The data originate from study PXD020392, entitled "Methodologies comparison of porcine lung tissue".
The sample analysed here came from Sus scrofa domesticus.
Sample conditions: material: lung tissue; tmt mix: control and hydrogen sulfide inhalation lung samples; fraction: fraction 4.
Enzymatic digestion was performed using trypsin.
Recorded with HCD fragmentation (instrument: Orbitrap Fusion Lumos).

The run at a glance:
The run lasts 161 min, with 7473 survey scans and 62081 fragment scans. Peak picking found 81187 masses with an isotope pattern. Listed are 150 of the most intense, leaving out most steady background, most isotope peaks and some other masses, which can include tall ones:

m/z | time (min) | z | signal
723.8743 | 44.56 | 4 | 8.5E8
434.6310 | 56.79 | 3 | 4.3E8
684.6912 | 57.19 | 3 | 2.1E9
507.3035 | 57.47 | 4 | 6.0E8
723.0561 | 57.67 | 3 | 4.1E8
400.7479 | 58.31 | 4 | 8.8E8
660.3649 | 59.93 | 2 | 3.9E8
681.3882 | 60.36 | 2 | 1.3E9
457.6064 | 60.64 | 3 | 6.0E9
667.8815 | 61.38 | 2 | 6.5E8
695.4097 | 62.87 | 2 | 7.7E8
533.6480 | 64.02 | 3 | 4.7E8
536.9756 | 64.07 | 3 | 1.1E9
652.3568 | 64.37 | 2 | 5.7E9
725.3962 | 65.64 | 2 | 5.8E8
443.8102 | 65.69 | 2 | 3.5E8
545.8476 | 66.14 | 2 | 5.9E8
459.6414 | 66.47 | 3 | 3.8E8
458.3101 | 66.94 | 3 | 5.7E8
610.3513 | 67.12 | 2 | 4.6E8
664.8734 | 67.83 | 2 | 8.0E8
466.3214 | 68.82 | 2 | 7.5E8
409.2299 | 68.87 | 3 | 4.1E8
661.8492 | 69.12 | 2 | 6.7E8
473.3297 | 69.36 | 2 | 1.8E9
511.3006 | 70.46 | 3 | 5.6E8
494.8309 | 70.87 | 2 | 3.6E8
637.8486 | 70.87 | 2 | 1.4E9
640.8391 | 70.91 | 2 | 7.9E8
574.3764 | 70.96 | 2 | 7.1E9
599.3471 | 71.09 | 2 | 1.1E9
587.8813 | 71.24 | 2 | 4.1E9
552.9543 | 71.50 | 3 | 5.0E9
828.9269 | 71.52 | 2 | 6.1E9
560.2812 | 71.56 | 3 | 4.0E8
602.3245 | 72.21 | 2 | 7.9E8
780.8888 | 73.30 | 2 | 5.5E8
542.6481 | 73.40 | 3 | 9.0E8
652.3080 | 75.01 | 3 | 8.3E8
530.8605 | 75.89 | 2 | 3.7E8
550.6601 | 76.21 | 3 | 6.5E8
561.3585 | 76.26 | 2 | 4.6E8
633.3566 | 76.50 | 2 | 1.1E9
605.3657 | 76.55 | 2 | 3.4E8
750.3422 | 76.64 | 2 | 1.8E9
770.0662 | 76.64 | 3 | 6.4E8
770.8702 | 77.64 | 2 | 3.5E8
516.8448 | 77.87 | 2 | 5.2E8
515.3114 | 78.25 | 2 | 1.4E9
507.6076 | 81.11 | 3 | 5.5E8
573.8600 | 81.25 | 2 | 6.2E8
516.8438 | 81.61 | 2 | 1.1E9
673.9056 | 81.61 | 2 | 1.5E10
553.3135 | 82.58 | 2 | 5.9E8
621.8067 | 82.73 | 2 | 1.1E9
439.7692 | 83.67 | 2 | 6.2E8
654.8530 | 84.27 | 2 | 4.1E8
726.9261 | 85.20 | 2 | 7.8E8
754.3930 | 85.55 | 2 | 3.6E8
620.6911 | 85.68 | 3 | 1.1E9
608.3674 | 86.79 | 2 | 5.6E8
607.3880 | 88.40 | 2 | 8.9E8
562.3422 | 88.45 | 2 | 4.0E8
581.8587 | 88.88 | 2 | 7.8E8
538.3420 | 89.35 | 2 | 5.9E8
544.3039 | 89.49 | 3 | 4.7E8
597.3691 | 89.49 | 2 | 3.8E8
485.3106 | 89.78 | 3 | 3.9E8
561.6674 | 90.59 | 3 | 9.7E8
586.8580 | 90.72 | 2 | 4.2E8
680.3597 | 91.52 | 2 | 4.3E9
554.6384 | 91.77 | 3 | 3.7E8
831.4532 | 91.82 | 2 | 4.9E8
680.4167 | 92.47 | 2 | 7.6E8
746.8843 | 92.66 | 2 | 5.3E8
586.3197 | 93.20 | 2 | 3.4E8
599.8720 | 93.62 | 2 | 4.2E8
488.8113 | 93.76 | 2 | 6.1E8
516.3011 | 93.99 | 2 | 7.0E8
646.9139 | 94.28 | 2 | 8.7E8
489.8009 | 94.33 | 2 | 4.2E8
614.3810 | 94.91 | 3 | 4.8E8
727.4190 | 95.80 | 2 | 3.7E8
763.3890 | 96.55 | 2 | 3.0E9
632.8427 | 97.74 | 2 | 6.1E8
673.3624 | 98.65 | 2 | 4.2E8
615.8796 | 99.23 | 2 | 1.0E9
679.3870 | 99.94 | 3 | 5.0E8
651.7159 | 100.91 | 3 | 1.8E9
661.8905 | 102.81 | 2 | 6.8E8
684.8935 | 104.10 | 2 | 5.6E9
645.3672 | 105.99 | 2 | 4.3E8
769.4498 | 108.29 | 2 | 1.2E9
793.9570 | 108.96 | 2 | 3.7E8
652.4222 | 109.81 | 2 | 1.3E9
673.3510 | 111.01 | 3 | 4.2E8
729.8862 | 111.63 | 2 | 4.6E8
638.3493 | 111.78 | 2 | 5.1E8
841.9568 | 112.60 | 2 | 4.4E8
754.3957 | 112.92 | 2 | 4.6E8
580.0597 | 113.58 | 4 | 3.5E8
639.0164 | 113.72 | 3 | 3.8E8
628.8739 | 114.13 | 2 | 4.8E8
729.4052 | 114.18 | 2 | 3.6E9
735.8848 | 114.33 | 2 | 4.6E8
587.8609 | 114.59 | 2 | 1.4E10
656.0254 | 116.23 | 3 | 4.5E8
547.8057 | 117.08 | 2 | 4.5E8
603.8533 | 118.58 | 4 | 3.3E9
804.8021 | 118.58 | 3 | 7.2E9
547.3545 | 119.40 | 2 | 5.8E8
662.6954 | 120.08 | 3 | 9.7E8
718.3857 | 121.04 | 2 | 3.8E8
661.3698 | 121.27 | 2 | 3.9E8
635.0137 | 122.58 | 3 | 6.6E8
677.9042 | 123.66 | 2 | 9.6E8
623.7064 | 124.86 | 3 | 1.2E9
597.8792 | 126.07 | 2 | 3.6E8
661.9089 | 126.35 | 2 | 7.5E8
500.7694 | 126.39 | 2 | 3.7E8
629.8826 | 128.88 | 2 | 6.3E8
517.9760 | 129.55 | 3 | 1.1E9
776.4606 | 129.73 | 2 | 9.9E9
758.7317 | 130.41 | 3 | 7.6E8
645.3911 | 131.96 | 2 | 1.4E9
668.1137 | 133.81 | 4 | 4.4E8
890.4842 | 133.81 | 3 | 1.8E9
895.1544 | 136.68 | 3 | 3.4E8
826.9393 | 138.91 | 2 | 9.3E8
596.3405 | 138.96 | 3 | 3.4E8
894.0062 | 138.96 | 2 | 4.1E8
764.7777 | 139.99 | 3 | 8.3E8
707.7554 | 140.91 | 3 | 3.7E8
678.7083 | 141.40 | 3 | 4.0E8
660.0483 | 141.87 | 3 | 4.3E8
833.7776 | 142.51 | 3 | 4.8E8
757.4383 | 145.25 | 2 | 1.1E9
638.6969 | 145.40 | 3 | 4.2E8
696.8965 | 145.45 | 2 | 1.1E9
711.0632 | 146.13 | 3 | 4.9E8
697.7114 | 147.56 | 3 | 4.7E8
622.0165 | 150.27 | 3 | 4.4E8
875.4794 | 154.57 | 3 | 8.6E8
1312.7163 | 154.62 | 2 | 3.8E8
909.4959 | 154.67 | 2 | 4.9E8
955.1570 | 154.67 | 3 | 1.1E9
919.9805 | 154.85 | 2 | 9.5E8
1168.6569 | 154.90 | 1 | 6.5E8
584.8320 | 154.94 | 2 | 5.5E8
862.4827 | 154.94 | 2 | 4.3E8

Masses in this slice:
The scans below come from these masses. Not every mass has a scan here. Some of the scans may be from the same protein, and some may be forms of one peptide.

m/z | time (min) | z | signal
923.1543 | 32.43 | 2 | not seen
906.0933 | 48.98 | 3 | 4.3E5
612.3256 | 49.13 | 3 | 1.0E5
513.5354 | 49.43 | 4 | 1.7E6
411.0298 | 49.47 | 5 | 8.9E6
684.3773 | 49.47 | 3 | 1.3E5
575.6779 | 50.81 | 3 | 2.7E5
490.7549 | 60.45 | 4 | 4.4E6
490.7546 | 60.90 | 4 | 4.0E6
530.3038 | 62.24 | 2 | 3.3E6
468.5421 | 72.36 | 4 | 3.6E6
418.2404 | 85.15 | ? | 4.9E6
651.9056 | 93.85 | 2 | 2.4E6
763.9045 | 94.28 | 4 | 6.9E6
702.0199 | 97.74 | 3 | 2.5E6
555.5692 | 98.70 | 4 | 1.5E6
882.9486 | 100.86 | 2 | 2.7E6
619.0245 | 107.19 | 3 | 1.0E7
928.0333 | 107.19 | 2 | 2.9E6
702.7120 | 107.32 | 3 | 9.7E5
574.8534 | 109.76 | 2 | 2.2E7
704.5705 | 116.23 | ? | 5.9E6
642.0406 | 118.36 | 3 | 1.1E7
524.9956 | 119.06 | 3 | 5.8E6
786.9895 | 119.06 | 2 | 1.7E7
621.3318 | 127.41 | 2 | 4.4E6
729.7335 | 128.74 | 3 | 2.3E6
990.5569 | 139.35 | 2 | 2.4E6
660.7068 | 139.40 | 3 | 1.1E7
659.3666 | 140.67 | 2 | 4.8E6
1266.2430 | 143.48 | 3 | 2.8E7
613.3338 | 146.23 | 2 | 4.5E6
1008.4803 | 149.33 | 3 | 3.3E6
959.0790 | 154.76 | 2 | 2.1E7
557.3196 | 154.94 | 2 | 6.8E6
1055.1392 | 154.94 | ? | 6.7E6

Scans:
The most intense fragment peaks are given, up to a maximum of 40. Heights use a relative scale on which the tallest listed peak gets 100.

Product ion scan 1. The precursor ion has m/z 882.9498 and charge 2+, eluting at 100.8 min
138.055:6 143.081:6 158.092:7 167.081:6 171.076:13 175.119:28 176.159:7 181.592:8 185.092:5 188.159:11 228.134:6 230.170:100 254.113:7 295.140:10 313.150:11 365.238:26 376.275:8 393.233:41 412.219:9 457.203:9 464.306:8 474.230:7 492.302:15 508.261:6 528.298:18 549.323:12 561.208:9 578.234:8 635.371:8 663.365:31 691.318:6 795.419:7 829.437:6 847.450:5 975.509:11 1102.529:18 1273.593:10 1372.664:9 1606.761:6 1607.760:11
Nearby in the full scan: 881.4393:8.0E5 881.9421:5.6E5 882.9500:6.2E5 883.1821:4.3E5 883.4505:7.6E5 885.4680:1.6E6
Rank 1: [TMT6plex]-YVGNPSQVLNC[Carbamidomethyl]ER (secure, 99%)
Source protein: Nuclear pore complex protein Nup155 (A0A8D1QV09)
Matched peaks: {"y1 +R": 175.119, "y4 +NC[Carbamidomethyl]E": 578.234, "y5 +L": 691.318, "y9": 1102.529, "y11 +GN": 1273.593, "y12 +V": 1372.664, "b1 +[TMT6plex]-Y": 393.233, "b2 +V": 492.302, "b3 +G": 549.323, "b4 +N": 663.365, "b6 +PS": 847.450, "b7 +Q": 975.509, "y1-17": 158.092, "y4-17": 561.208, "b6-18": 829.437, "a1": 365.238, "a2": 464.306, "a4": 635.371, "int. PS-18": 167.081, "int. PS": 185.092, "int. QV": 228.134, "int. PSQ-18": 295.140, "int. PSQ": 313.150, "int. PSQV": 412.219, "cleaved tag": 230.170}

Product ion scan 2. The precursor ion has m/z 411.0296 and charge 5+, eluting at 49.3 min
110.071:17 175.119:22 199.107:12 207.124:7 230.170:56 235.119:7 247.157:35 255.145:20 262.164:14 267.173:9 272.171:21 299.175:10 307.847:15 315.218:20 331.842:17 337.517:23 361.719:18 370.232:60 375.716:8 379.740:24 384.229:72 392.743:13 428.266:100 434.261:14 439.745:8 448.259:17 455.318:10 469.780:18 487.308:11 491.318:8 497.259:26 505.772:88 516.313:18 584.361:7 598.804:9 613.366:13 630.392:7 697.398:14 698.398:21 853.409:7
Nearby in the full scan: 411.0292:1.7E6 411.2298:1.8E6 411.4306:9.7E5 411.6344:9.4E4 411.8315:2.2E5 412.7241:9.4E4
Rank 1: [TMT6plex]-FRPHQDADPEK[TMT6plex]PR (secure, 99%)
Source protein: hyaluronoglucosaminidase (CEMIP2, A0A8D0SA02)
Matched peaks: {"y1 +R": 175.119, "y2 +P": 272.171, "y3^2 +K[TMT6plex]": 315.218, "y4^2 +E": 379.740, "y5^2 +P": 428.266, "b2^2 +[TMT6plex]-FR": 267.173, "b3 +P": 630.392, "b4^2 +H": 384.229, "b5^2 +Q": 448.259, "b5^3": 299.175, "b6^2 +D": 505.772, "b6^3": 337.517, "b8^2 +AD": 598.804, "y2-17": 255.145, "b2-17": 516.313, "b3-17": 613.366, "b4-17^2": 375.716, "b5-17^2": 439.745, "b6-17^2": 497.259, "int. PH-28": 207.124, "int. PH": 235.119, "int. K[TMT6plex]P": 455.318, "int. EK[TMT6plex]": 487.308, "int. PEK[TMT6plex]": 584.361, "immonium H": 110.071, "cleaved tag": 230.170}

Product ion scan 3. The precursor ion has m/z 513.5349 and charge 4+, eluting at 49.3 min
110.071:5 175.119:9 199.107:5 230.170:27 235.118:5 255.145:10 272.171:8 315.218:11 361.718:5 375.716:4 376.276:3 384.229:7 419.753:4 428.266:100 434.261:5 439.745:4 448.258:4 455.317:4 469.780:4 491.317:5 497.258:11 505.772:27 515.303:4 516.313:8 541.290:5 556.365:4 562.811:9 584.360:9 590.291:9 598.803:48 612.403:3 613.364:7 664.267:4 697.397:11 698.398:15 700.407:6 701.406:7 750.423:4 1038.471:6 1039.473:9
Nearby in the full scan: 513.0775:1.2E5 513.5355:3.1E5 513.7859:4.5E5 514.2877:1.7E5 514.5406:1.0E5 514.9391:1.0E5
Same neutral mass as scan 2, at another charge and at about the same time. Recurring here: scan 2's b4^2, b5^2, b6^2, b8^2, y1, y2, y3^2 and y5^2.
Rank 1: [TMT6plex]-FRPHQDADPEK[TMT6plex]PR (secure, 99%)
Source protein: hyaluronoglucosaminidase (CEMIP2, A0A8D0SA02)
Matched peaks: {"y1 +R": 175.119, "y2 +P": 272.171, "y3^2 +K[TMT6plex]": 315.218, "y5^2 +PE": 428.266, "b4^2": 384.229, "b5^2 +Q": 448.258, "b6^2 +D": 505.772, "b7^2 +A": 541.290, "b8^2 +D": 598.803, "y2-17": 255.145, "y3-17": 612.403, "y5-17^2": 419.753, "b2-17": 516.313, "b3-17": 613.364, "b4-17": 750.423, "b4-17^2": 375.716, "b5-17^2": 439.745, "b6-17^2": 497.258, "b8-17^2": 590.291, "int. PH": 235.118, "int. K[TMT6plex]P": 455.317, "int. PEK[TMT6plex]": 584.360, "int. PHQDAD": 664.267, "immonium H": 110.071, "cleaved tag": 230.170}

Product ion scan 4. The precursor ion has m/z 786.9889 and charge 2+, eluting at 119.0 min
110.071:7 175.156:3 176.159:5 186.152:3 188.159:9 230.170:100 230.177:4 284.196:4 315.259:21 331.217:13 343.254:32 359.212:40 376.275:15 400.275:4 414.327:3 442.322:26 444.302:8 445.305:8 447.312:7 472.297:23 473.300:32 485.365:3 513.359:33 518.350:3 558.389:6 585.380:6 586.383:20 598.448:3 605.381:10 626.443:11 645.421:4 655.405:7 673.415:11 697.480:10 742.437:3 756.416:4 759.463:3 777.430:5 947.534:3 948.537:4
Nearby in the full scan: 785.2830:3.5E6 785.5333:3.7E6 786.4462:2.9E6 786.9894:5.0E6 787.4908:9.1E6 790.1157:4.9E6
Rank 1: [TMT6plex]-IVAIAVGDSAAK[TMT6plex] (secure, 99%)
Source protein: hyaluronoglucosaminidase (CEMIP2, A0A8D0SA02)
Matched peaks: {"y1 +K[TMT6plex]": 376.275, "y2 +A": 447.312, "y3 +A": 518.350, "y4 +S": 605.381, "y6 +GD": 777.430, "y8 +AV": 947.534, "b1 +[TMT6plex]-I": 343.254, "b2 +V": 442.322, "b3 +A": 513.359, "b4 +I": 626.443, "b5 +A": 697.480, "a1": 315.259, "a2": 414.327, "a3": 485.365, "a4": 598.448, "int. VAI": 284.196, "cleaved tag": 230.170}

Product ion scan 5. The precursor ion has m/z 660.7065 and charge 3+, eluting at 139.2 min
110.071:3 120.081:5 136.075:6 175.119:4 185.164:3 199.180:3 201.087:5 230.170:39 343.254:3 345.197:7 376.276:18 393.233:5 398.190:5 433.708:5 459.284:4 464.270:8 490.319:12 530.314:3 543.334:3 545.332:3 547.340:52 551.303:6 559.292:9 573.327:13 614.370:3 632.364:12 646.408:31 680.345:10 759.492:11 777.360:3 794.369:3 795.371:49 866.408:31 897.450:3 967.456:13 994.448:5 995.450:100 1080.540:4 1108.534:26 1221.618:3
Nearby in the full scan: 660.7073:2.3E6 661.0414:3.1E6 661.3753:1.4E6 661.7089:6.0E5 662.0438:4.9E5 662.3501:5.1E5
Rank 1: [TMT6plex]-YASEDAELLLVGNK[TMT6plex] (secure, 99%)
Source protein: Ras-related protein Rab-12 (A0A4X1VLY8)
Matched peaks: {"y1 +K[TMT6plex]": 376.276, "y2 +N": 490.319, "y3 +G": 547.340, "y4 +V": 646.408, "y5 +L": 759.492, "b1 +[TMT6plex]-Y": 393.233, "b2 +A": 464.270, "b3 +S": 551.303, "b4 +E": 680.345, "b5 +D": 795.371, "b6 +A": 866.408, "b7 +E": 995.450, "b8 +L": 1108.534, "b9 +L": 1221.618, "y3-17": 530.314, "b5-18": 777.360, "a7": 967.456, "a8": 1080.540, "int. AE": 201.087, "immonium Y": 136.075, "cleaved tag": 230.170}

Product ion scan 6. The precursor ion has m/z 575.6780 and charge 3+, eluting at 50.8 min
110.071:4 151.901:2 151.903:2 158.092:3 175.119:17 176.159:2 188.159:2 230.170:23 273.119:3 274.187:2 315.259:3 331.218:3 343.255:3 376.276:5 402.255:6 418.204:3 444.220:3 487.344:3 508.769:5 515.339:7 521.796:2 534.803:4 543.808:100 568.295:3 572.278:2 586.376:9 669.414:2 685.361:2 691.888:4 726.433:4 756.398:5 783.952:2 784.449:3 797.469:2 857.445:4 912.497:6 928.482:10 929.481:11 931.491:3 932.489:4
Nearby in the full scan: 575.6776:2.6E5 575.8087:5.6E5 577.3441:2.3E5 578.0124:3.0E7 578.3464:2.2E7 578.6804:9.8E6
Rank 1: [TMT6plex]-IHSLSSNK[TMT6plex]PQR (uncertain, 55%)
Matched peaks: {"y1 +R": 175.119, "y10^2": 691.888, "b1 +[TMT6plex]-I": 343.255, "y1-17": 158.092, "a1": 315.259, "immonium H": 110.071, "cleaved tag": 230.170}

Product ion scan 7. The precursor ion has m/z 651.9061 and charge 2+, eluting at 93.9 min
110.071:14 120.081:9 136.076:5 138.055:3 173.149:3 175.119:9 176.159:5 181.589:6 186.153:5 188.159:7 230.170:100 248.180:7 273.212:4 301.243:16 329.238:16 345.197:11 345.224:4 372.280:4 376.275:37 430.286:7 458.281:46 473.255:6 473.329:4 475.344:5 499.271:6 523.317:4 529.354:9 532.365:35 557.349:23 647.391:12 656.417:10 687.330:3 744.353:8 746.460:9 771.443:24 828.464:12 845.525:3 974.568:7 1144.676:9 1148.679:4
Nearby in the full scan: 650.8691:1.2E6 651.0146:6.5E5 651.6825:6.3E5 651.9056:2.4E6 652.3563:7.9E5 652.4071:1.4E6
Rank 1: [TMT6plex]-VEVVDGVK[TMT6plex] (secure, 99%)
Source protein: hyaluronoglucosaminidase (CEMIP2, A0A8D0SA02)
Matched peaks: {"y1 +K[TMT6plex]": 376.275, "y2 +V": 475.344, "y3 +G": 532.365, "y4 +D": 647.391, "y5 +V": 746.460, "y6 +V": 845.525, "y7 +E": 974.568, "b1 +[TMT6plex]-V": 329.238, "b2 +E": 458.281, "b3 +V": 557.349, "b4 +V": 656.417, "b5 +D": 771.443, "b6 +G": 828.464, "a1": 301.243, "a2": 430.286, "a3": 529.354, "cleaved tag": 230.170}

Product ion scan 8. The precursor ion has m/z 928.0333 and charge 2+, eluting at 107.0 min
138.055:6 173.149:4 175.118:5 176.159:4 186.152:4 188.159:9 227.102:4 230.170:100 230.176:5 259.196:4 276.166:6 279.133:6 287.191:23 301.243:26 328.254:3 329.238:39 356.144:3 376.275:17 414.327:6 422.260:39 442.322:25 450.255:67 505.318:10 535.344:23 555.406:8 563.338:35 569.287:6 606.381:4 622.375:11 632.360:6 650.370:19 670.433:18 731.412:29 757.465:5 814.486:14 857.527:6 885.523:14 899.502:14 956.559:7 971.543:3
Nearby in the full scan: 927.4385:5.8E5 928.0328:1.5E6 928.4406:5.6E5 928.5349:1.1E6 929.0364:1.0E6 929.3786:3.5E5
Rank 1: [TMT6plex]-VILDSGAAPAPEEK[TMT6plex] (secure, 99%)
Source protein: Eukaryotic translation initiation factor 5B (EIF5B, A0A8D0LDB2)
Matched peaks: {"y1 +K[TMT6plex]": 376.275, "y2 +E": 505.318, "y4 +PE": 731.412, "y6 +PA": 899.502, "b1 +[TMT6plex]-V": 329.238, "b2 +I": 442.322, "b3 +L": 555.406, "b4 +D": 670.433, "b5 +S": 757.465, "b6 +G": 814.486, "b7 +A": 885.523, "b8 +A": 956.559, "a1": 301.243, "a2": 414.327, "a7": 857.527, "int. PEE": 356.144, "cleaved tag": 230.170}

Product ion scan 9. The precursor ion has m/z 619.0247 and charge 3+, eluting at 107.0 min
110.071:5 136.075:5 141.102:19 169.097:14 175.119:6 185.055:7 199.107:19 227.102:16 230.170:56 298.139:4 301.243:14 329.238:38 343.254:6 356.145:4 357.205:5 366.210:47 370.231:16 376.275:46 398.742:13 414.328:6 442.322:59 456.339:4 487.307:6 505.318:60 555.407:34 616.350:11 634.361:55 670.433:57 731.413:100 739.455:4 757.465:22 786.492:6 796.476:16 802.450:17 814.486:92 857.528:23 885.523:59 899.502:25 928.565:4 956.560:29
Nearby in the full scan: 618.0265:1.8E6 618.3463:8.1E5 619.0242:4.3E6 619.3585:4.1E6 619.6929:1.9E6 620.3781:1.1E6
Same neutral mass as scan 8, at another charge and at about the same time. Shared peaks include scan 8's b5, b6, b7, b8, y1, y2, y4 and y6.
Rank 1: [TMT6plex]-VILDSGAAPAPEEK[TMT6plex] (secure, 99%)
Source protein: Eukaryotic translation initiation factor 5B (EIF5B, A0A8D0LDB2)
Matched peaks: {"y1 +K[TMT6plex]": 376.275, "y2 +E": 505.318, "y3 +E": 634.361, "y4 +P": 731.413, "y4^2": 366.210, "y5 +A": 802.450, "y6 +P": 899.502, "b1 +[TMT6plex]-V": 329.238, "b2 +I": 442.322, "b3 +L": 555.407, "b4 +D": 670.433, "b5 +S": 757.465, "b6 +G": 814.486, "b7 +A": 885.523, "b8 +A": 956.560, "y2-18": 487.307, "y3-18": 616.350, "y4-18^2": 357.205, "b5-18": 739.455, "b6-18": 796.476, "a1": 301.243, "a2": 414.328, "a6": 786.492, "a7": 857.528, "a8": 928.565, "int. AP-28": 141.102, "int. AP": 169.097, "int. PE-28": 199.107, "int. PE": 227.102, "int. APE": 298.139, "int. PEE": 356.145, "cleaved tag": 230.170}

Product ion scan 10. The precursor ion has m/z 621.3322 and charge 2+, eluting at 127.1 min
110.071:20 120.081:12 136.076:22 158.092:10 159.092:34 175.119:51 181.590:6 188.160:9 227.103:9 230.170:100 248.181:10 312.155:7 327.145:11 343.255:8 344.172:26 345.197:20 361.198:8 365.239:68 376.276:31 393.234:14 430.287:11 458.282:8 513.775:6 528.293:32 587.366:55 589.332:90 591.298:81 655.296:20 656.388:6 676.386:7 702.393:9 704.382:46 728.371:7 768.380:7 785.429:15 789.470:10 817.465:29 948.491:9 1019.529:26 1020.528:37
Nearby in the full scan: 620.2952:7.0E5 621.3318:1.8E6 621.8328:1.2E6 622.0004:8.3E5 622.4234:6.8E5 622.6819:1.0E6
Rank 1: [TMT6plex]-YM[Oxidation]DLLWR (secure, 99%)
Source protein: Nuclear pore complex protein Nup155 (A0A8D1QV09)
Matched peaks: {"y1 +R": 175.119, "y2 +W": 361.198, "y4 +LL": 587.366, "y5 +D": 702.393, "b1 +[TMT6plex]-Y": 393.234, "b3 +M[Oxidation]D": 655.296, "b4 +L": 768.380, "y1-17": 158.092, "y2-17": 344.172, "y6-64": 785.429, "b3-64": 591.298, "b4-64": 704.382, "b5-64": 817.465, "a1": 365.239, "precursor-64^2": 589.332, "immonium Y": 136.076, "immonium W": 159.092, "cleaved tag": 230.170}

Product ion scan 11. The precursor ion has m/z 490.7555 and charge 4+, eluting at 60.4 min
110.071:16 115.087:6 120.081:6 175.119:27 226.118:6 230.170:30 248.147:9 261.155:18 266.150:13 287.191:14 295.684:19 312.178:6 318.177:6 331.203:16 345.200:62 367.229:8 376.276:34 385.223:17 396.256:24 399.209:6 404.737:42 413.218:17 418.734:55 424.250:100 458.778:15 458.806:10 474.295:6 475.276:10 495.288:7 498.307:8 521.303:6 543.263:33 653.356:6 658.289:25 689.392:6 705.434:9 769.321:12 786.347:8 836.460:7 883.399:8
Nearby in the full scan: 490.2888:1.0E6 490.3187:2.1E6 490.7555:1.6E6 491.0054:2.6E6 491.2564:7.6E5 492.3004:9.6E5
Rank 1: [TMT6plex]-GHPPAFLQPQN[Deamidated]GSSHR (secure, 99%)
Source protein: hyaluronoglucosaminidase (CEMIP2, A0A8D0SA02)
Matched peaks: {"y1 +R": 175.119, "y2 +H": 312.178, "y3 +S": 399.209, "y5 +GS": 543.263, "y6 +N[Deamidated]": 658.289, "y7 +Q": 786.347, "y8 +P": 883.399, "b1 +[TMT6plex]-G": 287.191, "b2 +H": 424.250, "b3 +P": 521.303, "b3^2": 261.155, "b5 +PA": 689.392, "b5^2": 345.200, "b6 +F": 836.460, "b6^2": 418.734, "b7^2 +L": 475.276, "y7-17": 769.321, "a2": 396.256, "int. QP": 226.118, "int. PPA": 266.150, "int. PPAF": 413.218, "immonium H": 110.071, "immonium F": 120.081, "cleaved tag": 230.170}

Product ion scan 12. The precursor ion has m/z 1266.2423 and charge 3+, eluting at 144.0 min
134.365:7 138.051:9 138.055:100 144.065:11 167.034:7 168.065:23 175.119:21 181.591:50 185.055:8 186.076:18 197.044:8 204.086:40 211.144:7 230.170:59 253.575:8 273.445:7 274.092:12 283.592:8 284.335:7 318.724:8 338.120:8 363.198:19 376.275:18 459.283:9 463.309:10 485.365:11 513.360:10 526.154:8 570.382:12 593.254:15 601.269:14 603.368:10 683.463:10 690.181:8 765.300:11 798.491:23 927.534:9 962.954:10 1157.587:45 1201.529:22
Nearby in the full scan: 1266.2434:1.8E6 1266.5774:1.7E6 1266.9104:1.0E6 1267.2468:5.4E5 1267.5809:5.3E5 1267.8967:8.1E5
Rank 1: unassigned

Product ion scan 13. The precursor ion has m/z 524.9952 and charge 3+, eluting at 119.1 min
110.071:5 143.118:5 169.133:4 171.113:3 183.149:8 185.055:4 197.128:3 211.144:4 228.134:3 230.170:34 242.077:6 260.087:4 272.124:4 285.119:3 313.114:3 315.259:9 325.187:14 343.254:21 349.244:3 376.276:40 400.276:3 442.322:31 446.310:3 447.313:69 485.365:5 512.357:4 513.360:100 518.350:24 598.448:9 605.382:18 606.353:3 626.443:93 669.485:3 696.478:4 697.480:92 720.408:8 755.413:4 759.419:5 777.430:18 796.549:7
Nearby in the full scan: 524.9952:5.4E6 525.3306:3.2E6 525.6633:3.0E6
The same neutral mass as scan 4, in a different charge state and at about the same time. Shared peaks include that scan's b3, b4, b5, y1, y2, y3, y4 and y6.
Rank 1: [TMT6plex]-IVAIAVGDSAAK[TMT6plex] (secure, 99%)
Source protein: hyaluronoglucosaminidase (CEMIP2, A0A8D0SA02)
Matched peaks: {"y1 +K[TMT6plex]": 376.276, "y2 +A": 447.313, "y3 +A": 518.350, "y4 +S": 605.382, "y5 +D": 720.408, "y6 +G": 777.430, "b1 +[TMT6plex]-I": 343.254, "b2 +V": 442.322, "b3 +A": 513.360, "b4 +I": 626.443, "b5 +A": 697.480, "b6 +V": 796.549, "y6-18": 759.419, "a1": 315.259, "a3": 485.365, "a4": 598.448, "a5": 669.485, "int. VA-28": 143.118, "int. VA": 171.113, "int. AVG": 228.134, "int. GDS-18": 242.077, "int. GDS": 260.087, "int. VGD": 272.124, "cleaved tag": 230.170}

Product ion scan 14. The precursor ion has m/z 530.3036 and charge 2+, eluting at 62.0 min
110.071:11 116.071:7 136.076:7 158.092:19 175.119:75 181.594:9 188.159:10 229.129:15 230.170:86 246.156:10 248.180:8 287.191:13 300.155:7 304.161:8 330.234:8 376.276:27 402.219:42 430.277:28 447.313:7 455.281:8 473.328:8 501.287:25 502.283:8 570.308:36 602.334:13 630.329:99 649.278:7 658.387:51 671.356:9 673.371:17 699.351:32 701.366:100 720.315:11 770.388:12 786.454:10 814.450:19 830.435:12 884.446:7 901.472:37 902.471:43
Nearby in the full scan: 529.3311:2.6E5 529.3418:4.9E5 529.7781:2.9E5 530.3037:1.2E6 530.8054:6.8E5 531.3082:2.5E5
Rank 1: [TMT6plex]-GDVEAIAR (secure, 99%)
Source protein: Essential for reactive oxygen species protein (CYBC1, A0A8D1AQX3)
Matched peaks: {"y1 +R": 175.119, "y2 +A": 246.156, "y4 +AI": 430.277, "y6 +VE": 658.387, "b1 +[TMT6plex]-G": 287.191, "b2 +D": 402.219, "b3 +V": 501.287, "b4 +E": 630.329, "b5 +A": 701.366, "b6 +I": 814.450, "y1-17": 158.092, "y2-17": 229.129, "a4": 602.334, "a5": 673.371, "a6": 786.454, "int. VEA": 300.155, "cleaved tag": 230.170}

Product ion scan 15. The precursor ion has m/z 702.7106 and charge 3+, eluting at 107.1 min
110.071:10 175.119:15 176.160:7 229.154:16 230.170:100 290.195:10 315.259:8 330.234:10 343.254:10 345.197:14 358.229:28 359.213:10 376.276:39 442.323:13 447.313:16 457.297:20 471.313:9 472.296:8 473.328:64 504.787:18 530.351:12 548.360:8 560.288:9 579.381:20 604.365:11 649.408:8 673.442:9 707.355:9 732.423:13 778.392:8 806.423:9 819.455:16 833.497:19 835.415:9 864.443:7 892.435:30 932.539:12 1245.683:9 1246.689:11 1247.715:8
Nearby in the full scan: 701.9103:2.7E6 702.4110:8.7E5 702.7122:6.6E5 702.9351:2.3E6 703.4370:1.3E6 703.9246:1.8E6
Rank 1: [TMT6plex]-N[Deamidated]SQFAGGPLGNPSTTAK[TMT6plex] (secure, 99%)
Source protein: Nuclear pore complex protein Nup155 (A0A8D1QV09)
Matched peaks: {"y1 +K[TMT6plex]": 376.276, "y2 +A": 447.313, "y3 +T": 548.360, "y4 +T": 649.408, "y6 +PS": 833.497, "b1 +[TMT6plex]-N[Deamidated]": 345.197, "b3 +SQ": 560.288, "b4 +F": 707.355, "b5 +A": 778.392, "b6 +G": 835.415, "b7 +G": 892.435, "y3-18": 530.351, "a7": 864.443, "cleaved tag": 230.170}

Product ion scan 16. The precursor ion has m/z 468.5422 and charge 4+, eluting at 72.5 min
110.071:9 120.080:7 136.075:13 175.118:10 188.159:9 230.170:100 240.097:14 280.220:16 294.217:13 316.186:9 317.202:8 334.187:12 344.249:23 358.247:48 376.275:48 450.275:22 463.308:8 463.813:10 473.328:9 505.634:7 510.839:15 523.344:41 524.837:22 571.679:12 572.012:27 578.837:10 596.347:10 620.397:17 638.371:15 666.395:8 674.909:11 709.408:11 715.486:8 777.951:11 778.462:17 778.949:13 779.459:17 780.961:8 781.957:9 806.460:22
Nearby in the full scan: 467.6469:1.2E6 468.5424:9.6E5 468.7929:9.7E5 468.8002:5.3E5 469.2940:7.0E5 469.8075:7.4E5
Rank 1: [TMT6plex]-K[TMT6plex]QPPRPADFK[TMT6plex] (secure, 99%)
Source protein: Ras-related protein Rab-12 (A0A4X1VLY8)
Matched peaks: {"y1 +K[TMT6plex]": 376.275, "y2 +F": 523.344, "y3 +D": 638.371, "y4 +A": 709.408, "y5 +P": 806.460, "y8^2 +PPR": 578.837, "b1^2 +[TMT6plex]-K[TMT6plex]": 294.217, "b2 +Q": 715.486, "b2^2": 358.247, "b8^2": 674.909, "b8^3": 450.275, "b5-17^2": 524.837, "b8-17^2": 666.395, "immonium F": 120.080, "cleaved tag": 230.170}

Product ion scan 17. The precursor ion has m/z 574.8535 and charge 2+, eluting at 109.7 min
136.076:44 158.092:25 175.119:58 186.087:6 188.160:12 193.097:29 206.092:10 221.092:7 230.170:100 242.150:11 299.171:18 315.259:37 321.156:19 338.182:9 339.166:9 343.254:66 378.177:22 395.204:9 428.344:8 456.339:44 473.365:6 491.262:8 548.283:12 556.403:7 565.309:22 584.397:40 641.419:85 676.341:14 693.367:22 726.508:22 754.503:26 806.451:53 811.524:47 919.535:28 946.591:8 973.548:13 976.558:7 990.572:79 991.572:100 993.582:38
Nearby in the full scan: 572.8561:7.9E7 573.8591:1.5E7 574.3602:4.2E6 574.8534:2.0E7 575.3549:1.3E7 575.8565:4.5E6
Rank 1: [TMT6plex]-LIQGLGYR (secure, 99%)
Source protein: hyaluronoglucosaminidase (CEMIP2, A0A8D0SA02)
Matched peaks: {"y1 +R": 175.119, "y2 +Y": 338.182, "y3 +G": 395.204, "y5 +GL": 565.309, "y6 +Q": 693.367, "y7 +I": 806.451, "b1 +[TMT6plex]-L": 343.254, "b2 +I": 456.339, "b3 +Q": 584.397, "b4 +G": 641.419, "b5 +L": 754.503, "b6 +G": 811.524, "y1-17": 158.092, "y2-17": 321.156, "y3-17": 378.177, "y4-17": 491.262, "y5-17": 548.283, "y6-17": 676.341, "a1": 315.259, "a2": 428.344, "a3": 556.403, "a5": 726.508, "int. QG": 186.087, "int. GY-28": 193.097, "int. GY": 221.092, "int. IQ": 242.150, "int. IQG": 299.171, "immonium Y": 136.076, "cleaved tag": 230.170}

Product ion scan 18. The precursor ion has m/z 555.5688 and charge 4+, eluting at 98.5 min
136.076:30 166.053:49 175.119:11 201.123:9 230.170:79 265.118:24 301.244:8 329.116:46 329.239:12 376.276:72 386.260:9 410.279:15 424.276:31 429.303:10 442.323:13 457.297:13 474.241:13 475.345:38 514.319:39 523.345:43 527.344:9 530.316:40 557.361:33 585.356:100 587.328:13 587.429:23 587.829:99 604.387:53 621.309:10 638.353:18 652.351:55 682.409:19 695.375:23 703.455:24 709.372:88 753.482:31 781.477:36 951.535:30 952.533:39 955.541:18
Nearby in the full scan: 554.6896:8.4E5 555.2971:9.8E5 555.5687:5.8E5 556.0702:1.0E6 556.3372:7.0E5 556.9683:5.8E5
Rank 1: [TMT6plex]-K[TMT6plex]PYPDDENVVEVK[TMT6plex] (secure, 99%)
Source protein: Aminopeptidase (NPEPPS, A0A8D1IV89)
Matched peaks: {"y1 +K[TMT6plex]": 376.276, "y2 +V": 475.345, "y3 +E": 604.387, "y4 +V": 703.455, "b1 +[TMT6plex]-K[TMT6plex]": 587.429, "b3^2 +PY": 424.276, "b5^2 +PD": 530.316, "b6^2 +D": 587.829, "b7^2 +E": 652.351, "b8^2 +N": 709.372, "immonium Y": 136.076, "cleaved tag": 230.170}

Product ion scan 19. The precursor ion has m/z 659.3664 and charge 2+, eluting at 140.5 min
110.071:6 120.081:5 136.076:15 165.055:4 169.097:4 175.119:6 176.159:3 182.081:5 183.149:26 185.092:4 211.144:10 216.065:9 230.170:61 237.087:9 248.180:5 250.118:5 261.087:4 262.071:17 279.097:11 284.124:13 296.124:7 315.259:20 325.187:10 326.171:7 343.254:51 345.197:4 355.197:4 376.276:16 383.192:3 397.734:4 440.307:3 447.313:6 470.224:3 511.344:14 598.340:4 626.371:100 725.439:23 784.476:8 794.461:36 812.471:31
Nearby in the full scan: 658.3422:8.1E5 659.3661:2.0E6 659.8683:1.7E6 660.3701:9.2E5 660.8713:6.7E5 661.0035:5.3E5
Rank 1: [TMT6plex]-LPADVSPINY (secure, 99%)
Source protein: Aminopeptidase (NPEPPS, A0A8D1IV89)
Matched peaks: {"y1 +Y": 182.081, "y2 +N": 296.124, "b1 +[TMT6plex]-L": 343.254, "b2 +P": 440.307, "b3 +A": 511.344, "b4 +D": 626.371, "b5 +V": 725.439, "b6 +S": 812.471, "y2-17": 279.097, "b6-18": 794.461, "a1": 315.259, "a6": 784.476, "int. PA": 169.097, "int. PI-28": 183.149, "int. SP": 185.092, "int. PI": 211.144, "int. PAD": 284.124, "int. PIN": 325.187, "int. PADV": 383.192, "int. PADVS": 470.224, "immonium Y": 136.076, "cleaved tag": 230.170}

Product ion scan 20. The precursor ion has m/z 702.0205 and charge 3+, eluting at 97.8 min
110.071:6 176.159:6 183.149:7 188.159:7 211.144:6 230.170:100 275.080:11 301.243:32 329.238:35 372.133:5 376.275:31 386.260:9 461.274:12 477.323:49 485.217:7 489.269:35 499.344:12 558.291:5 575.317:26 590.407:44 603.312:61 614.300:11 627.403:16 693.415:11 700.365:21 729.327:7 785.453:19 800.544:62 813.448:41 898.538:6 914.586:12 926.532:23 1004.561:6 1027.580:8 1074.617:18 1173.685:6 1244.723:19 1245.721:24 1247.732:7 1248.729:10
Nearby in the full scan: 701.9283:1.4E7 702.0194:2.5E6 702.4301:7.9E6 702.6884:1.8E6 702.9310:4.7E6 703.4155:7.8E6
Rank 1: [TMT6plex]-GVIQVYDLGHDGQGM[Oxidation]NR (probable, 90%)
Source protein: Nuclear pore complex protein Nup155 (A0A8D1QV09)
Matched peaks: {"b2 +[TMT6plex]-GV": 386.260, "b3 +I": 499.344, "b4 +Q": 627.403, "b7 +VYD": 1004.561, "y6-64": 614.300, "y7-64": 729.327, "immonium H": 110.071, "cleaved tag": 230.170}
Looks chimeric with: [TMT6plex]-VC[Carbamidomethyl]NPIITK[TMT6plex], charge 2, m/z 701.93; its peaks: y1 376.275, y2 477.323, b2 489.269, y3 590.407, b3 603.312, b4 700.365, y5 800.544, b5 813.448, y6 914.586, b6 926.532, b7 1027.580, y7 1074.617

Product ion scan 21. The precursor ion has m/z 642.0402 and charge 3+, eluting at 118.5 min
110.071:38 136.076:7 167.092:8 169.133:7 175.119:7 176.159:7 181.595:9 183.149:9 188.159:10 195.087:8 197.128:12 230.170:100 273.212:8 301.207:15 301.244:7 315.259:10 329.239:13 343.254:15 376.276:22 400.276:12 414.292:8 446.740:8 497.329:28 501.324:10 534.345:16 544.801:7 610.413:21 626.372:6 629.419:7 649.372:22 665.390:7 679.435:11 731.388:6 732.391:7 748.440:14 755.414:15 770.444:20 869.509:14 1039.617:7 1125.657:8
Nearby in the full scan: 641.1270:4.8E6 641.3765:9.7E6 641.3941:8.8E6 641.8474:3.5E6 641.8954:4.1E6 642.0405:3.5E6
Rank 1: [TMT6plex]-APVIC[Carbamidomethyl]VLGHVDTGK[TMT6plex] (secure, 99%)
Source protein: Eukaryotic translation initiation factor 5B (EIF5B, A0A8D0LDB2)
Matched peaks: {"y1 +K[TMT6plex]": 376.276, "y3 +TG": 534.345, "y4 +D": 649.372, "y5 +V": 748.440, "b1 +[TMT6plex]-A": 301.207, "b3 +PV": 497.329, "b4 +I": 610.413, "b5 +C[Carbamidomethyl]": 770.444, "b6 +V": 869.509, "b8 +LG": 1039.617, "y12-17^2": 755.414, "a1": 273.212, "int. GH-28": 167.092, "int. PV-28": 169.133, "int. GH": 195.087, "int. PV": 197.128, "immonium H": 110.071, "cleaved tag": 230.170}

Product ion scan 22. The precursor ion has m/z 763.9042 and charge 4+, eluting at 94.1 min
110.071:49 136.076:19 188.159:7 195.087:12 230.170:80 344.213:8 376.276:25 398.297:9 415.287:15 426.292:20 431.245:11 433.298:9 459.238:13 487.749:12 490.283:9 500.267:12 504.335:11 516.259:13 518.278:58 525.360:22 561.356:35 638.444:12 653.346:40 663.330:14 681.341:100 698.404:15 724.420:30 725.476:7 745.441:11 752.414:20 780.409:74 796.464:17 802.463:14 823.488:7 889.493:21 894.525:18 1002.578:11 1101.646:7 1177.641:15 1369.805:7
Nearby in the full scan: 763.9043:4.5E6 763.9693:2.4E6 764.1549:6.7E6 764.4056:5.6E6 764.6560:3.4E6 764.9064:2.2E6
Rank 1: [TMT6plex]-NSSYVHGGLDSN[Deamidated]GK[TMT6plex]PADAVYGQK[TMT6plex] (probable, 95%)
Source protein: Ras GTPase-activating protein-binding protein 1 (G3BP1, A0A286ZTN5)
Matched peaks: {"y1 +K[TMT6plex]": 376.276, "y2 +Q": 504.335, "y3 +G": 561.356, "y4 +Y": 724.420, "y5 +V": 823.488, "y6 +A": 894.525, "y9 +PAD": 1177.641, "y11^2 +GK[TMT6plex]": 796.464, "b1 +[TMT6plex]-N": 344.213, "b2 +S": 431.245, "b3 +S": 518.278, "b4 +Y": 681.341, "b5 +V": 780.409, "b6^2 +H": 459.238, "b7^2 +G": 487.749, "b8^2 +G": 516.259, "b3-18": 500.267, "b4-18": 663.330, "a3": 490.283, "a4": 653.346, "a5": 752.414, "int. HG": 195.087, "int. GK[TMT6plex]": 415.287, "immonium H": 110.071, "immonium Y": 136.076, "cleaved tag": 230.170}

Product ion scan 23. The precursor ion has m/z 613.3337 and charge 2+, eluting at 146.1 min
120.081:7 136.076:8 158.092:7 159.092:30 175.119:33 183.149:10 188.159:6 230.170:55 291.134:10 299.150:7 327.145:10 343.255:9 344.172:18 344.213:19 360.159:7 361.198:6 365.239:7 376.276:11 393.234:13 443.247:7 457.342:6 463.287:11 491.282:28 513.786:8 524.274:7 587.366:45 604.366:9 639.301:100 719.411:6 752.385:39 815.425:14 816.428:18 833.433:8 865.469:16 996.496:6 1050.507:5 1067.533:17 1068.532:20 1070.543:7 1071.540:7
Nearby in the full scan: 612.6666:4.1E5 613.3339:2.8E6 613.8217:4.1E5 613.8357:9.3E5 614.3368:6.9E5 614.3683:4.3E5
Relative to scan 10, the neutral mass is about 16.00 Da lighter. Shared peaks include that scan's b1, y1, y2 and y4. Moved by the same mass: that scan's b3 to 639.301, b4 to 752.385.
Rank 1: [TMT6plex]-YMDLLWR (secure, 99%)
Source protein: Nuclear pore complex protein Nup155 (A0A8D1QV09)
Matched peaks: {"y1 +R": 175.119, "y2 +W": 361.198, "y4 +LL": 587.366, "y6 +MD": 833.433, "b1 +[TMT6plex]-Y": 393.234, "b2 +M": 524.274, "b3 +D": 639.301, "b4 +L": 752.385, "b5 +L": 865.469, "y1-17": 158.092, "y2-17": 344.172, "y6-18": 815.425, "a1": 365.239, "int. MDL": 360.159, "immonium Y": 136.076, "immonium W": 159.092, "cleaved tag": 230.170}

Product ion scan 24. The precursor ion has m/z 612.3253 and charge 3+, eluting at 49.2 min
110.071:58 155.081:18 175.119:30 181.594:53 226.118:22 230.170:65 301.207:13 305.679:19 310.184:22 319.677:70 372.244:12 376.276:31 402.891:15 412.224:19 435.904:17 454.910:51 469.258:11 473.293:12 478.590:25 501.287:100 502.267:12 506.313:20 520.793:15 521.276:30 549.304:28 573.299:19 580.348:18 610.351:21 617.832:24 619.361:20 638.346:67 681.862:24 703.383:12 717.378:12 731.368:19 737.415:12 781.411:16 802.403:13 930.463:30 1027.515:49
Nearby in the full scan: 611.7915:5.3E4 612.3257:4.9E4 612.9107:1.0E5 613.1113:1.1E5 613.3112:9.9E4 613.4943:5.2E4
Rank 1: [TMT6plex]-AAEHVAPGAASAPTAER (secure, 99%)
Source protein: Guanylate-binding protein 7 (LOC100155195, A0A4X1U9G3)
Matched peaks: {"y1 +R": 175.119, "y5": 573.299, "y7 +SA": 731.368, "y8 +A": 802.403, "y10 +GA": 930.463, "y11 +P": 1027.515, "b1 +[TMT6plex]-A": 301.207, "b2 +A": 372.244, "b3 +E": 501.287, "b4 +H": 638.346, "b4^2": 319.677, "b5 +V": 737.415, "a3": 473.293, "a4": 610.351, "int. PG": 155.081, "int. APG": 226.118, "immonium H": 110.071, "cleaved tag": 230.170}

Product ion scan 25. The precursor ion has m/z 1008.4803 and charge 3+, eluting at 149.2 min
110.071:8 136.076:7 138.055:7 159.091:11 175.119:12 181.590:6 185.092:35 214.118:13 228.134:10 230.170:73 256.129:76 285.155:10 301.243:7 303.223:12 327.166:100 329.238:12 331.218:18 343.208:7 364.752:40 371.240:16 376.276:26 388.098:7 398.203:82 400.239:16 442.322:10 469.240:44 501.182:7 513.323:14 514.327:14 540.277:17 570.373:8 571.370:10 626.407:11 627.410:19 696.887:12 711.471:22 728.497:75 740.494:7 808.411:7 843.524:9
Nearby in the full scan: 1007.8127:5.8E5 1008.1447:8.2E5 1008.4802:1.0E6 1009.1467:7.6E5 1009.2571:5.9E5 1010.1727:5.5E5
Rank 1: unidentified

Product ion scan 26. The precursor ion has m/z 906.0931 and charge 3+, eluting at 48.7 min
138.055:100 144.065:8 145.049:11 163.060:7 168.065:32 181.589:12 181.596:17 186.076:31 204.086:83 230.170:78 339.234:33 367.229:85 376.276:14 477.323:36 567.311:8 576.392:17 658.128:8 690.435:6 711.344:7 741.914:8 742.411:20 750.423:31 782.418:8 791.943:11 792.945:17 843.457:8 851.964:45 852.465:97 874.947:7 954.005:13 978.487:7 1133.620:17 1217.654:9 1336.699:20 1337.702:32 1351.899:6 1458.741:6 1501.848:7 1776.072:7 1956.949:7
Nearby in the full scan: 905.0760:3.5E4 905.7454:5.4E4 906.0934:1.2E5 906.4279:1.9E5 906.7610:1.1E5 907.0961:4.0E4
Rank 1: [TMT6plex]-HPSC[Carbamidomethyl]VN[Glycan:HexNAc2Hex5]VTK[TMT6plex] (probable, 90%)
Source protein: hyaluronoglucosaminidase (CEMIP2, A0A8D0SA02)
Matched peaks: {"y1 +K[TMT6plex]": 376.276, "y2 +T": 477.323, "y3 +V": 576.392, "y4 +N": 690.435, "y8": 1133.620, "y8^2": 567.311, "b1 +[TMT6plex]-H": 367.229, "b4 +PSC[Carbamidomethyl]": 711.344, "a1": 339.234, "oxonium HexNAc fragment": 138.055, "oxonium HexNAc fragment": 144.065, "oxonium HexNAc-2H2O": 168.065, "oxonium HexNAc-H2O": 186.076, "oxonium HexNAc": 204.086, "Y0^2": 750.423, "Y1^2": 851.964, "cleaved tag": 230.170}

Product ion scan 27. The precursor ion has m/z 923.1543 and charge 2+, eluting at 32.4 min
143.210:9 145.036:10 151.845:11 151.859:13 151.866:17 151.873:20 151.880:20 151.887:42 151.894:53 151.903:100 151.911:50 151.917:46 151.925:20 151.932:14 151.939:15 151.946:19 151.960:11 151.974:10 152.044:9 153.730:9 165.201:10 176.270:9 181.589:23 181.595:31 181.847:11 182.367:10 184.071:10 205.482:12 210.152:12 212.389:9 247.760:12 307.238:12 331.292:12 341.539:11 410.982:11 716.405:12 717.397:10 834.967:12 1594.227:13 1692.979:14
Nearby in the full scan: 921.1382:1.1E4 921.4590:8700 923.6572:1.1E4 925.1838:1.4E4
Rank 1: not identified

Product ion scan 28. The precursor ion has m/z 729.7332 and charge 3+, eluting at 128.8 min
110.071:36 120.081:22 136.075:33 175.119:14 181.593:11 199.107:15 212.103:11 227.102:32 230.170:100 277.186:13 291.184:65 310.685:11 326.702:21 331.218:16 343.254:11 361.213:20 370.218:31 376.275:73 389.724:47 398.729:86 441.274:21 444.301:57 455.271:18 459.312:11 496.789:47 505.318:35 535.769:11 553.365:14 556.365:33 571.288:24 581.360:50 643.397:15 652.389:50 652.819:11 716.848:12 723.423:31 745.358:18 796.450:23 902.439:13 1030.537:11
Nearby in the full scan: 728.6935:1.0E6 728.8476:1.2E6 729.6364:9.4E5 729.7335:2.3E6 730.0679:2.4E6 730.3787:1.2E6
Rank 1: [TMT6plex]-TLHASGLTFGSYAFEK[TMT6plex] (secure, 99%)
Source protein: hyaluronoglucosaminidase (CEMIP2, A0A8D0SA02)
Matched peaks: {"y1 +K[TMT6plex]": 376.275, "y2 +E": 505.318, "y4 +AF": 723.423, "y7 +GSY": 1030.537, "b1 +[TMT6plex]-T": 331.218, "b2 +L": 444.301, "b3 +H": 581.360, "b3^2": 291.184, "b4^2 +A": 326.702, "b5^2 +S": 370.218, "b6 +G": 796.450, "b6^2": 398.729, "b7^2 +L": 455.271, "b5-18^2": 361.213, "b6-18^2": 389.724, "b8-18^2": 496.789, "a3": 553.365, "immonium H": 110.071, "immonium F": 120.081, "immonium Y": 136.075, "cleaved tag": 230.170}

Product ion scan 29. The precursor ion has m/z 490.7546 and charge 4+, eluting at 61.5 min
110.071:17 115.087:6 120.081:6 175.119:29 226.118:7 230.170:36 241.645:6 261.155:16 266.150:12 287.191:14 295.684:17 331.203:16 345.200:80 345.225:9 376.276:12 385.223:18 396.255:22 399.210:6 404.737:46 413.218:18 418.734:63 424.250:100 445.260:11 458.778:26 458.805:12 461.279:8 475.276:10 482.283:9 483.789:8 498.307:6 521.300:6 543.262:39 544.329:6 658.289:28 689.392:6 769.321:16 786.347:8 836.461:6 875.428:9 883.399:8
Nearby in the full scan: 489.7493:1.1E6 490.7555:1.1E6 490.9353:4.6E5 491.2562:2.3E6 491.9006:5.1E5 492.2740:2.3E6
Same precursor as scan 11. Recurring here: scan 11's b6^2, b7^2, y1, y3, y5, y6, y7 and y8.
Rank 1: [TMT6plex]-GHPPAFLQPQN[Deamidated]GSSHR (secure, 99%)
Source protein: hyaluronoglucosaminidase (CEMIP2, A0A8D0SA02)
Matched peaks: {"y1 +R": 175.119, "y3 +SH": 399.210, "y5 +GS": 543.262, "y6 +N[Deamidated]": 658.289, "y7 +Q": 786.347, "y8 +P": 883.399, "b1 +[TMT6plex]-G": 287.191, "b2 +H": 424.250, "b3 +P": 521.300, "b3^2": 261.155, "b5 +PA": 689.392, "b5^2": 345.200, "b6 +F": 836.461, "b6^2": 418.734, "b7^2 +L": 475.276, "y7-17": 769.321, "a2": 396.255, "int. QP": 226.118, "int. PPA": 266.150, "int. PPAF": 413.218, "immonium H": 110.071, "immonium F": 120.081, "cleaved tag": 230.170}

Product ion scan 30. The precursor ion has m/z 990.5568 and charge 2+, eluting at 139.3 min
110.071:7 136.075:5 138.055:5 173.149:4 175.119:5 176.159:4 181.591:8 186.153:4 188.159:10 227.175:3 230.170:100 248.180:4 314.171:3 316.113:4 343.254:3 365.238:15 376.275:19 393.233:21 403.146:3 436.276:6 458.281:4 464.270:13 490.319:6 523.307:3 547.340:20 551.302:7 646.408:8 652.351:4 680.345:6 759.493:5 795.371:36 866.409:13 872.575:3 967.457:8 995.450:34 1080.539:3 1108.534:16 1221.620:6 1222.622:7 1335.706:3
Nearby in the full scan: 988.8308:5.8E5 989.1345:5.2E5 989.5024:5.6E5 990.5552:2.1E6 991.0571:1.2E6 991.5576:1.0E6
Same neutral mass as scan 5, in a different charge state and at about the same time. The peaks in common include that scan's b7, b8, b9, y1, y2, y3, y4 and y5.
Rank 1: [TMT6plex]-YASEDAELLLVGNK[TMT6plex] (secure, 99%)
Source protein: Ras-related protein Rab-12 (A0A4X1VLY8)
Matched peaks: {"y1 +K[TMT6plex]": 376.275, "y2 +N": 490.319, "y3 +G": 547.340, "y4 +V": 646.408, "y5 +L": 759.493, "y6 +L": 872.575, "b1 +[TMT6plex]-Y": 393.233, "b2 +A": 464.270, "b3 +S": 551.302, "b4 +E": 680.345, "b5 +D": 795.371, "b6 +A": 866.409, "b7 +E": 995.450, "b8 +L": 1108.534, "b9 +L": 1221.620, "a1": 365.238, "a2": 436.276, "a3": 523.307, "a4": 652.351, "a7": 967.457, "a8": 1080.539, "int. LL": 227.175, "int. AEL": 314.171, "int. EDA": 316.113, "int. ASED": 403.146, "immonium Y": 136.075, "cleaved tag": 230.170, "b9 isotope": 1222.622}

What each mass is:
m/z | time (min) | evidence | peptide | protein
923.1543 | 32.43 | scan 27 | no label | -
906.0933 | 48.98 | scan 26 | [TMT6plex]-HPSC[Carbamidomethyl]VN[Glycan:HexNAc2Hex5]VTK[TMT6plex] | CEMIP2
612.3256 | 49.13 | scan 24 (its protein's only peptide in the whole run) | [TMT6plex]-AAEHVAPGAASAPTAER | Guanylate-binding protein 7 (A0A4X1U9G3) (rests on one peptide)
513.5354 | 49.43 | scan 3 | [TMT6plex]-FRPHQDADPEK[TMT6plex]PR | CEMIP2
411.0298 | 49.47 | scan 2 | [TMT6plex]-FRPHQDADPEK[TMT6plex]PR | CEMIP2
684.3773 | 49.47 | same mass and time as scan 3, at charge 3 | [TMT6plex]-FRPHQDADPEK[TMT6plex]PR | CEMIP2
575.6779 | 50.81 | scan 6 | [TMT6plex]-IHSLSSNK[TMT6plex]PQR (uncertain) | -
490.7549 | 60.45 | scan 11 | [TMT6plex]-GHPPAFLQPQN[Deamidated]GSSHR | CEMIP2
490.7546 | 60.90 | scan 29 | [TMT6plex]-GHPPAFLQPQN[Deamidated]GSSHR | CEMIP2
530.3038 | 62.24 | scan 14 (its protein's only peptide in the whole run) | [TMT6plex]-GDVEAIAR | CYBC1 (rests on one peptide)
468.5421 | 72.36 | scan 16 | [TMT6plex]-K[TMT6plex]QPPRPADFK[TMT6plex] | Ras-related protein Rab-12 (A0A4X1VLY8)
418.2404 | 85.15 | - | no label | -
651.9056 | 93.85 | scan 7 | [TMT6plex]-VEVVDGVK[TMT6plex] | CEMIP2
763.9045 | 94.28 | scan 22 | [TMT6plex]-NSSYVHGGLDSN[Deamidated]GK[TMT6plex]PADAVYGQK[TMT6plex] | G3BP1
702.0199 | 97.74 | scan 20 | [TMT6plex]-GVIQVYDLGHDGQGM[Oxidation]NR | Nuclear pore complex protein Nup155 (A0A8D1QV09)
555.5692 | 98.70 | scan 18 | [TMT6plex]-K[TMT6plex]PYPDDENVVEVK[TMT6plex] | NPEPPS
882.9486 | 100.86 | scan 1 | [TMT6plex]-YVGNPSQVLNC[Carbamidomethyl]ER | Nuclear pore complex protein Nup155 (A0A8D1QV09)
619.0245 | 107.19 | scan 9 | [TMT6plex]-VILDSGAAPAPEEK[TMT6plex] | EIF5B
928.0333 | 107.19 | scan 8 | [TMT6plex]-VILDSGAAPAPEEK[TMT6plex] | EIF5B
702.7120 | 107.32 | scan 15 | [TMT6plex]-N[Deamidated]SQFAGGPLGNPSTTAK[TMT6plex] | Nuclear pore complex protein Nup155 (A0A8D1QV09)
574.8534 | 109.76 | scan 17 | [TMT6plex]-LIQGLGYR | CEMIP2
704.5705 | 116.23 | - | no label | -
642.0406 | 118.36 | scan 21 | [TMT6plex]-APVIC[Carbamidomethyl]VLGHVDTGK[TMT6plex] | EIF5B
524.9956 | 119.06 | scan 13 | [TMT6plex]-IVAIAVGDSAAK[TMT6plex] | CEMIP2
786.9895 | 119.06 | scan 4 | [TMT6plex]-IVAIAVGDSAAK[TMT6plex] | CEMIP2
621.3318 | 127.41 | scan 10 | [TMT6plex]-YM[Oxidation]DLLWR | Nuclear pore complex protein Nup155 (A0A8D1QV09)
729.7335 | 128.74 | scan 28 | [TMT6plex]-TLHASGLTFGSYAFEK[TMT6plex] | CEMIP2
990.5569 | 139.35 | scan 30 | [TMT6plex]-YASEDAELLLVGNK[TMT6plex] | Ras-related protein Rab-12 (A0A4X1VLY8)
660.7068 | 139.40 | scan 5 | [TMT6plex]-YASEDAELLLVGNK[TMT6plex] | Ras-related protein Rab-12 (A0A4X1VLY8)
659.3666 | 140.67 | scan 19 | [TMT6plex]-LPADVSPINY | NPEPPS
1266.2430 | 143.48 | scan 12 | no label | -
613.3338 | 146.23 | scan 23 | [TMT6plex]-YMDLLWR | Nuclear pore complex protein Nup155 (A0A8D1QV09)
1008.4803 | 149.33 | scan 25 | no label | -
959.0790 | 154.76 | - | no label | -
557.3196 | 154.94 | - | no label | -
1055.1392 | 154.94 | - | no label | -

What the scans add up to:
- Scans 1, 10, 15, 20 and 23: 4 peptides of Nuclear pore complex protein Nup155 (A0A8D1QV09). These scans cover residues 356-372, 783-799, 1136-1142 and 1393-1405 of its 1450 residues.
- Scans 2, 3, 4, 7, 11, 13, 17, 26, 28 and 29: 7 peptides of hyaluronoglucosaminidase (CEMIP2, A0A8D0SA02). These scans cover residues 8-23, 246-261, 309-320, 338-345, 410-417, 757-769 and 975-983 of its 1383 residues.
- Scans 5, 16 and 30: 2 peptides of Ras-related protein Rab-12 (A0A4X1VLY8). These scans cover residues 122-131 and 232-245 of its 333 residues.
- Scans 8, 9 and 21: 2 peptides of Eukaryotic translation initiation factor 5B (EIF5B, A0A8D0LDB2). These scans cover residues 292-305 and 636-649 of its 1225 residues.
- Scans 18 and 19: 2 peptides of Aminopeptidase (NPEPPS, A0A8D1IV89). These scans cover residues 56-65 and 247-259 of its 944 residues.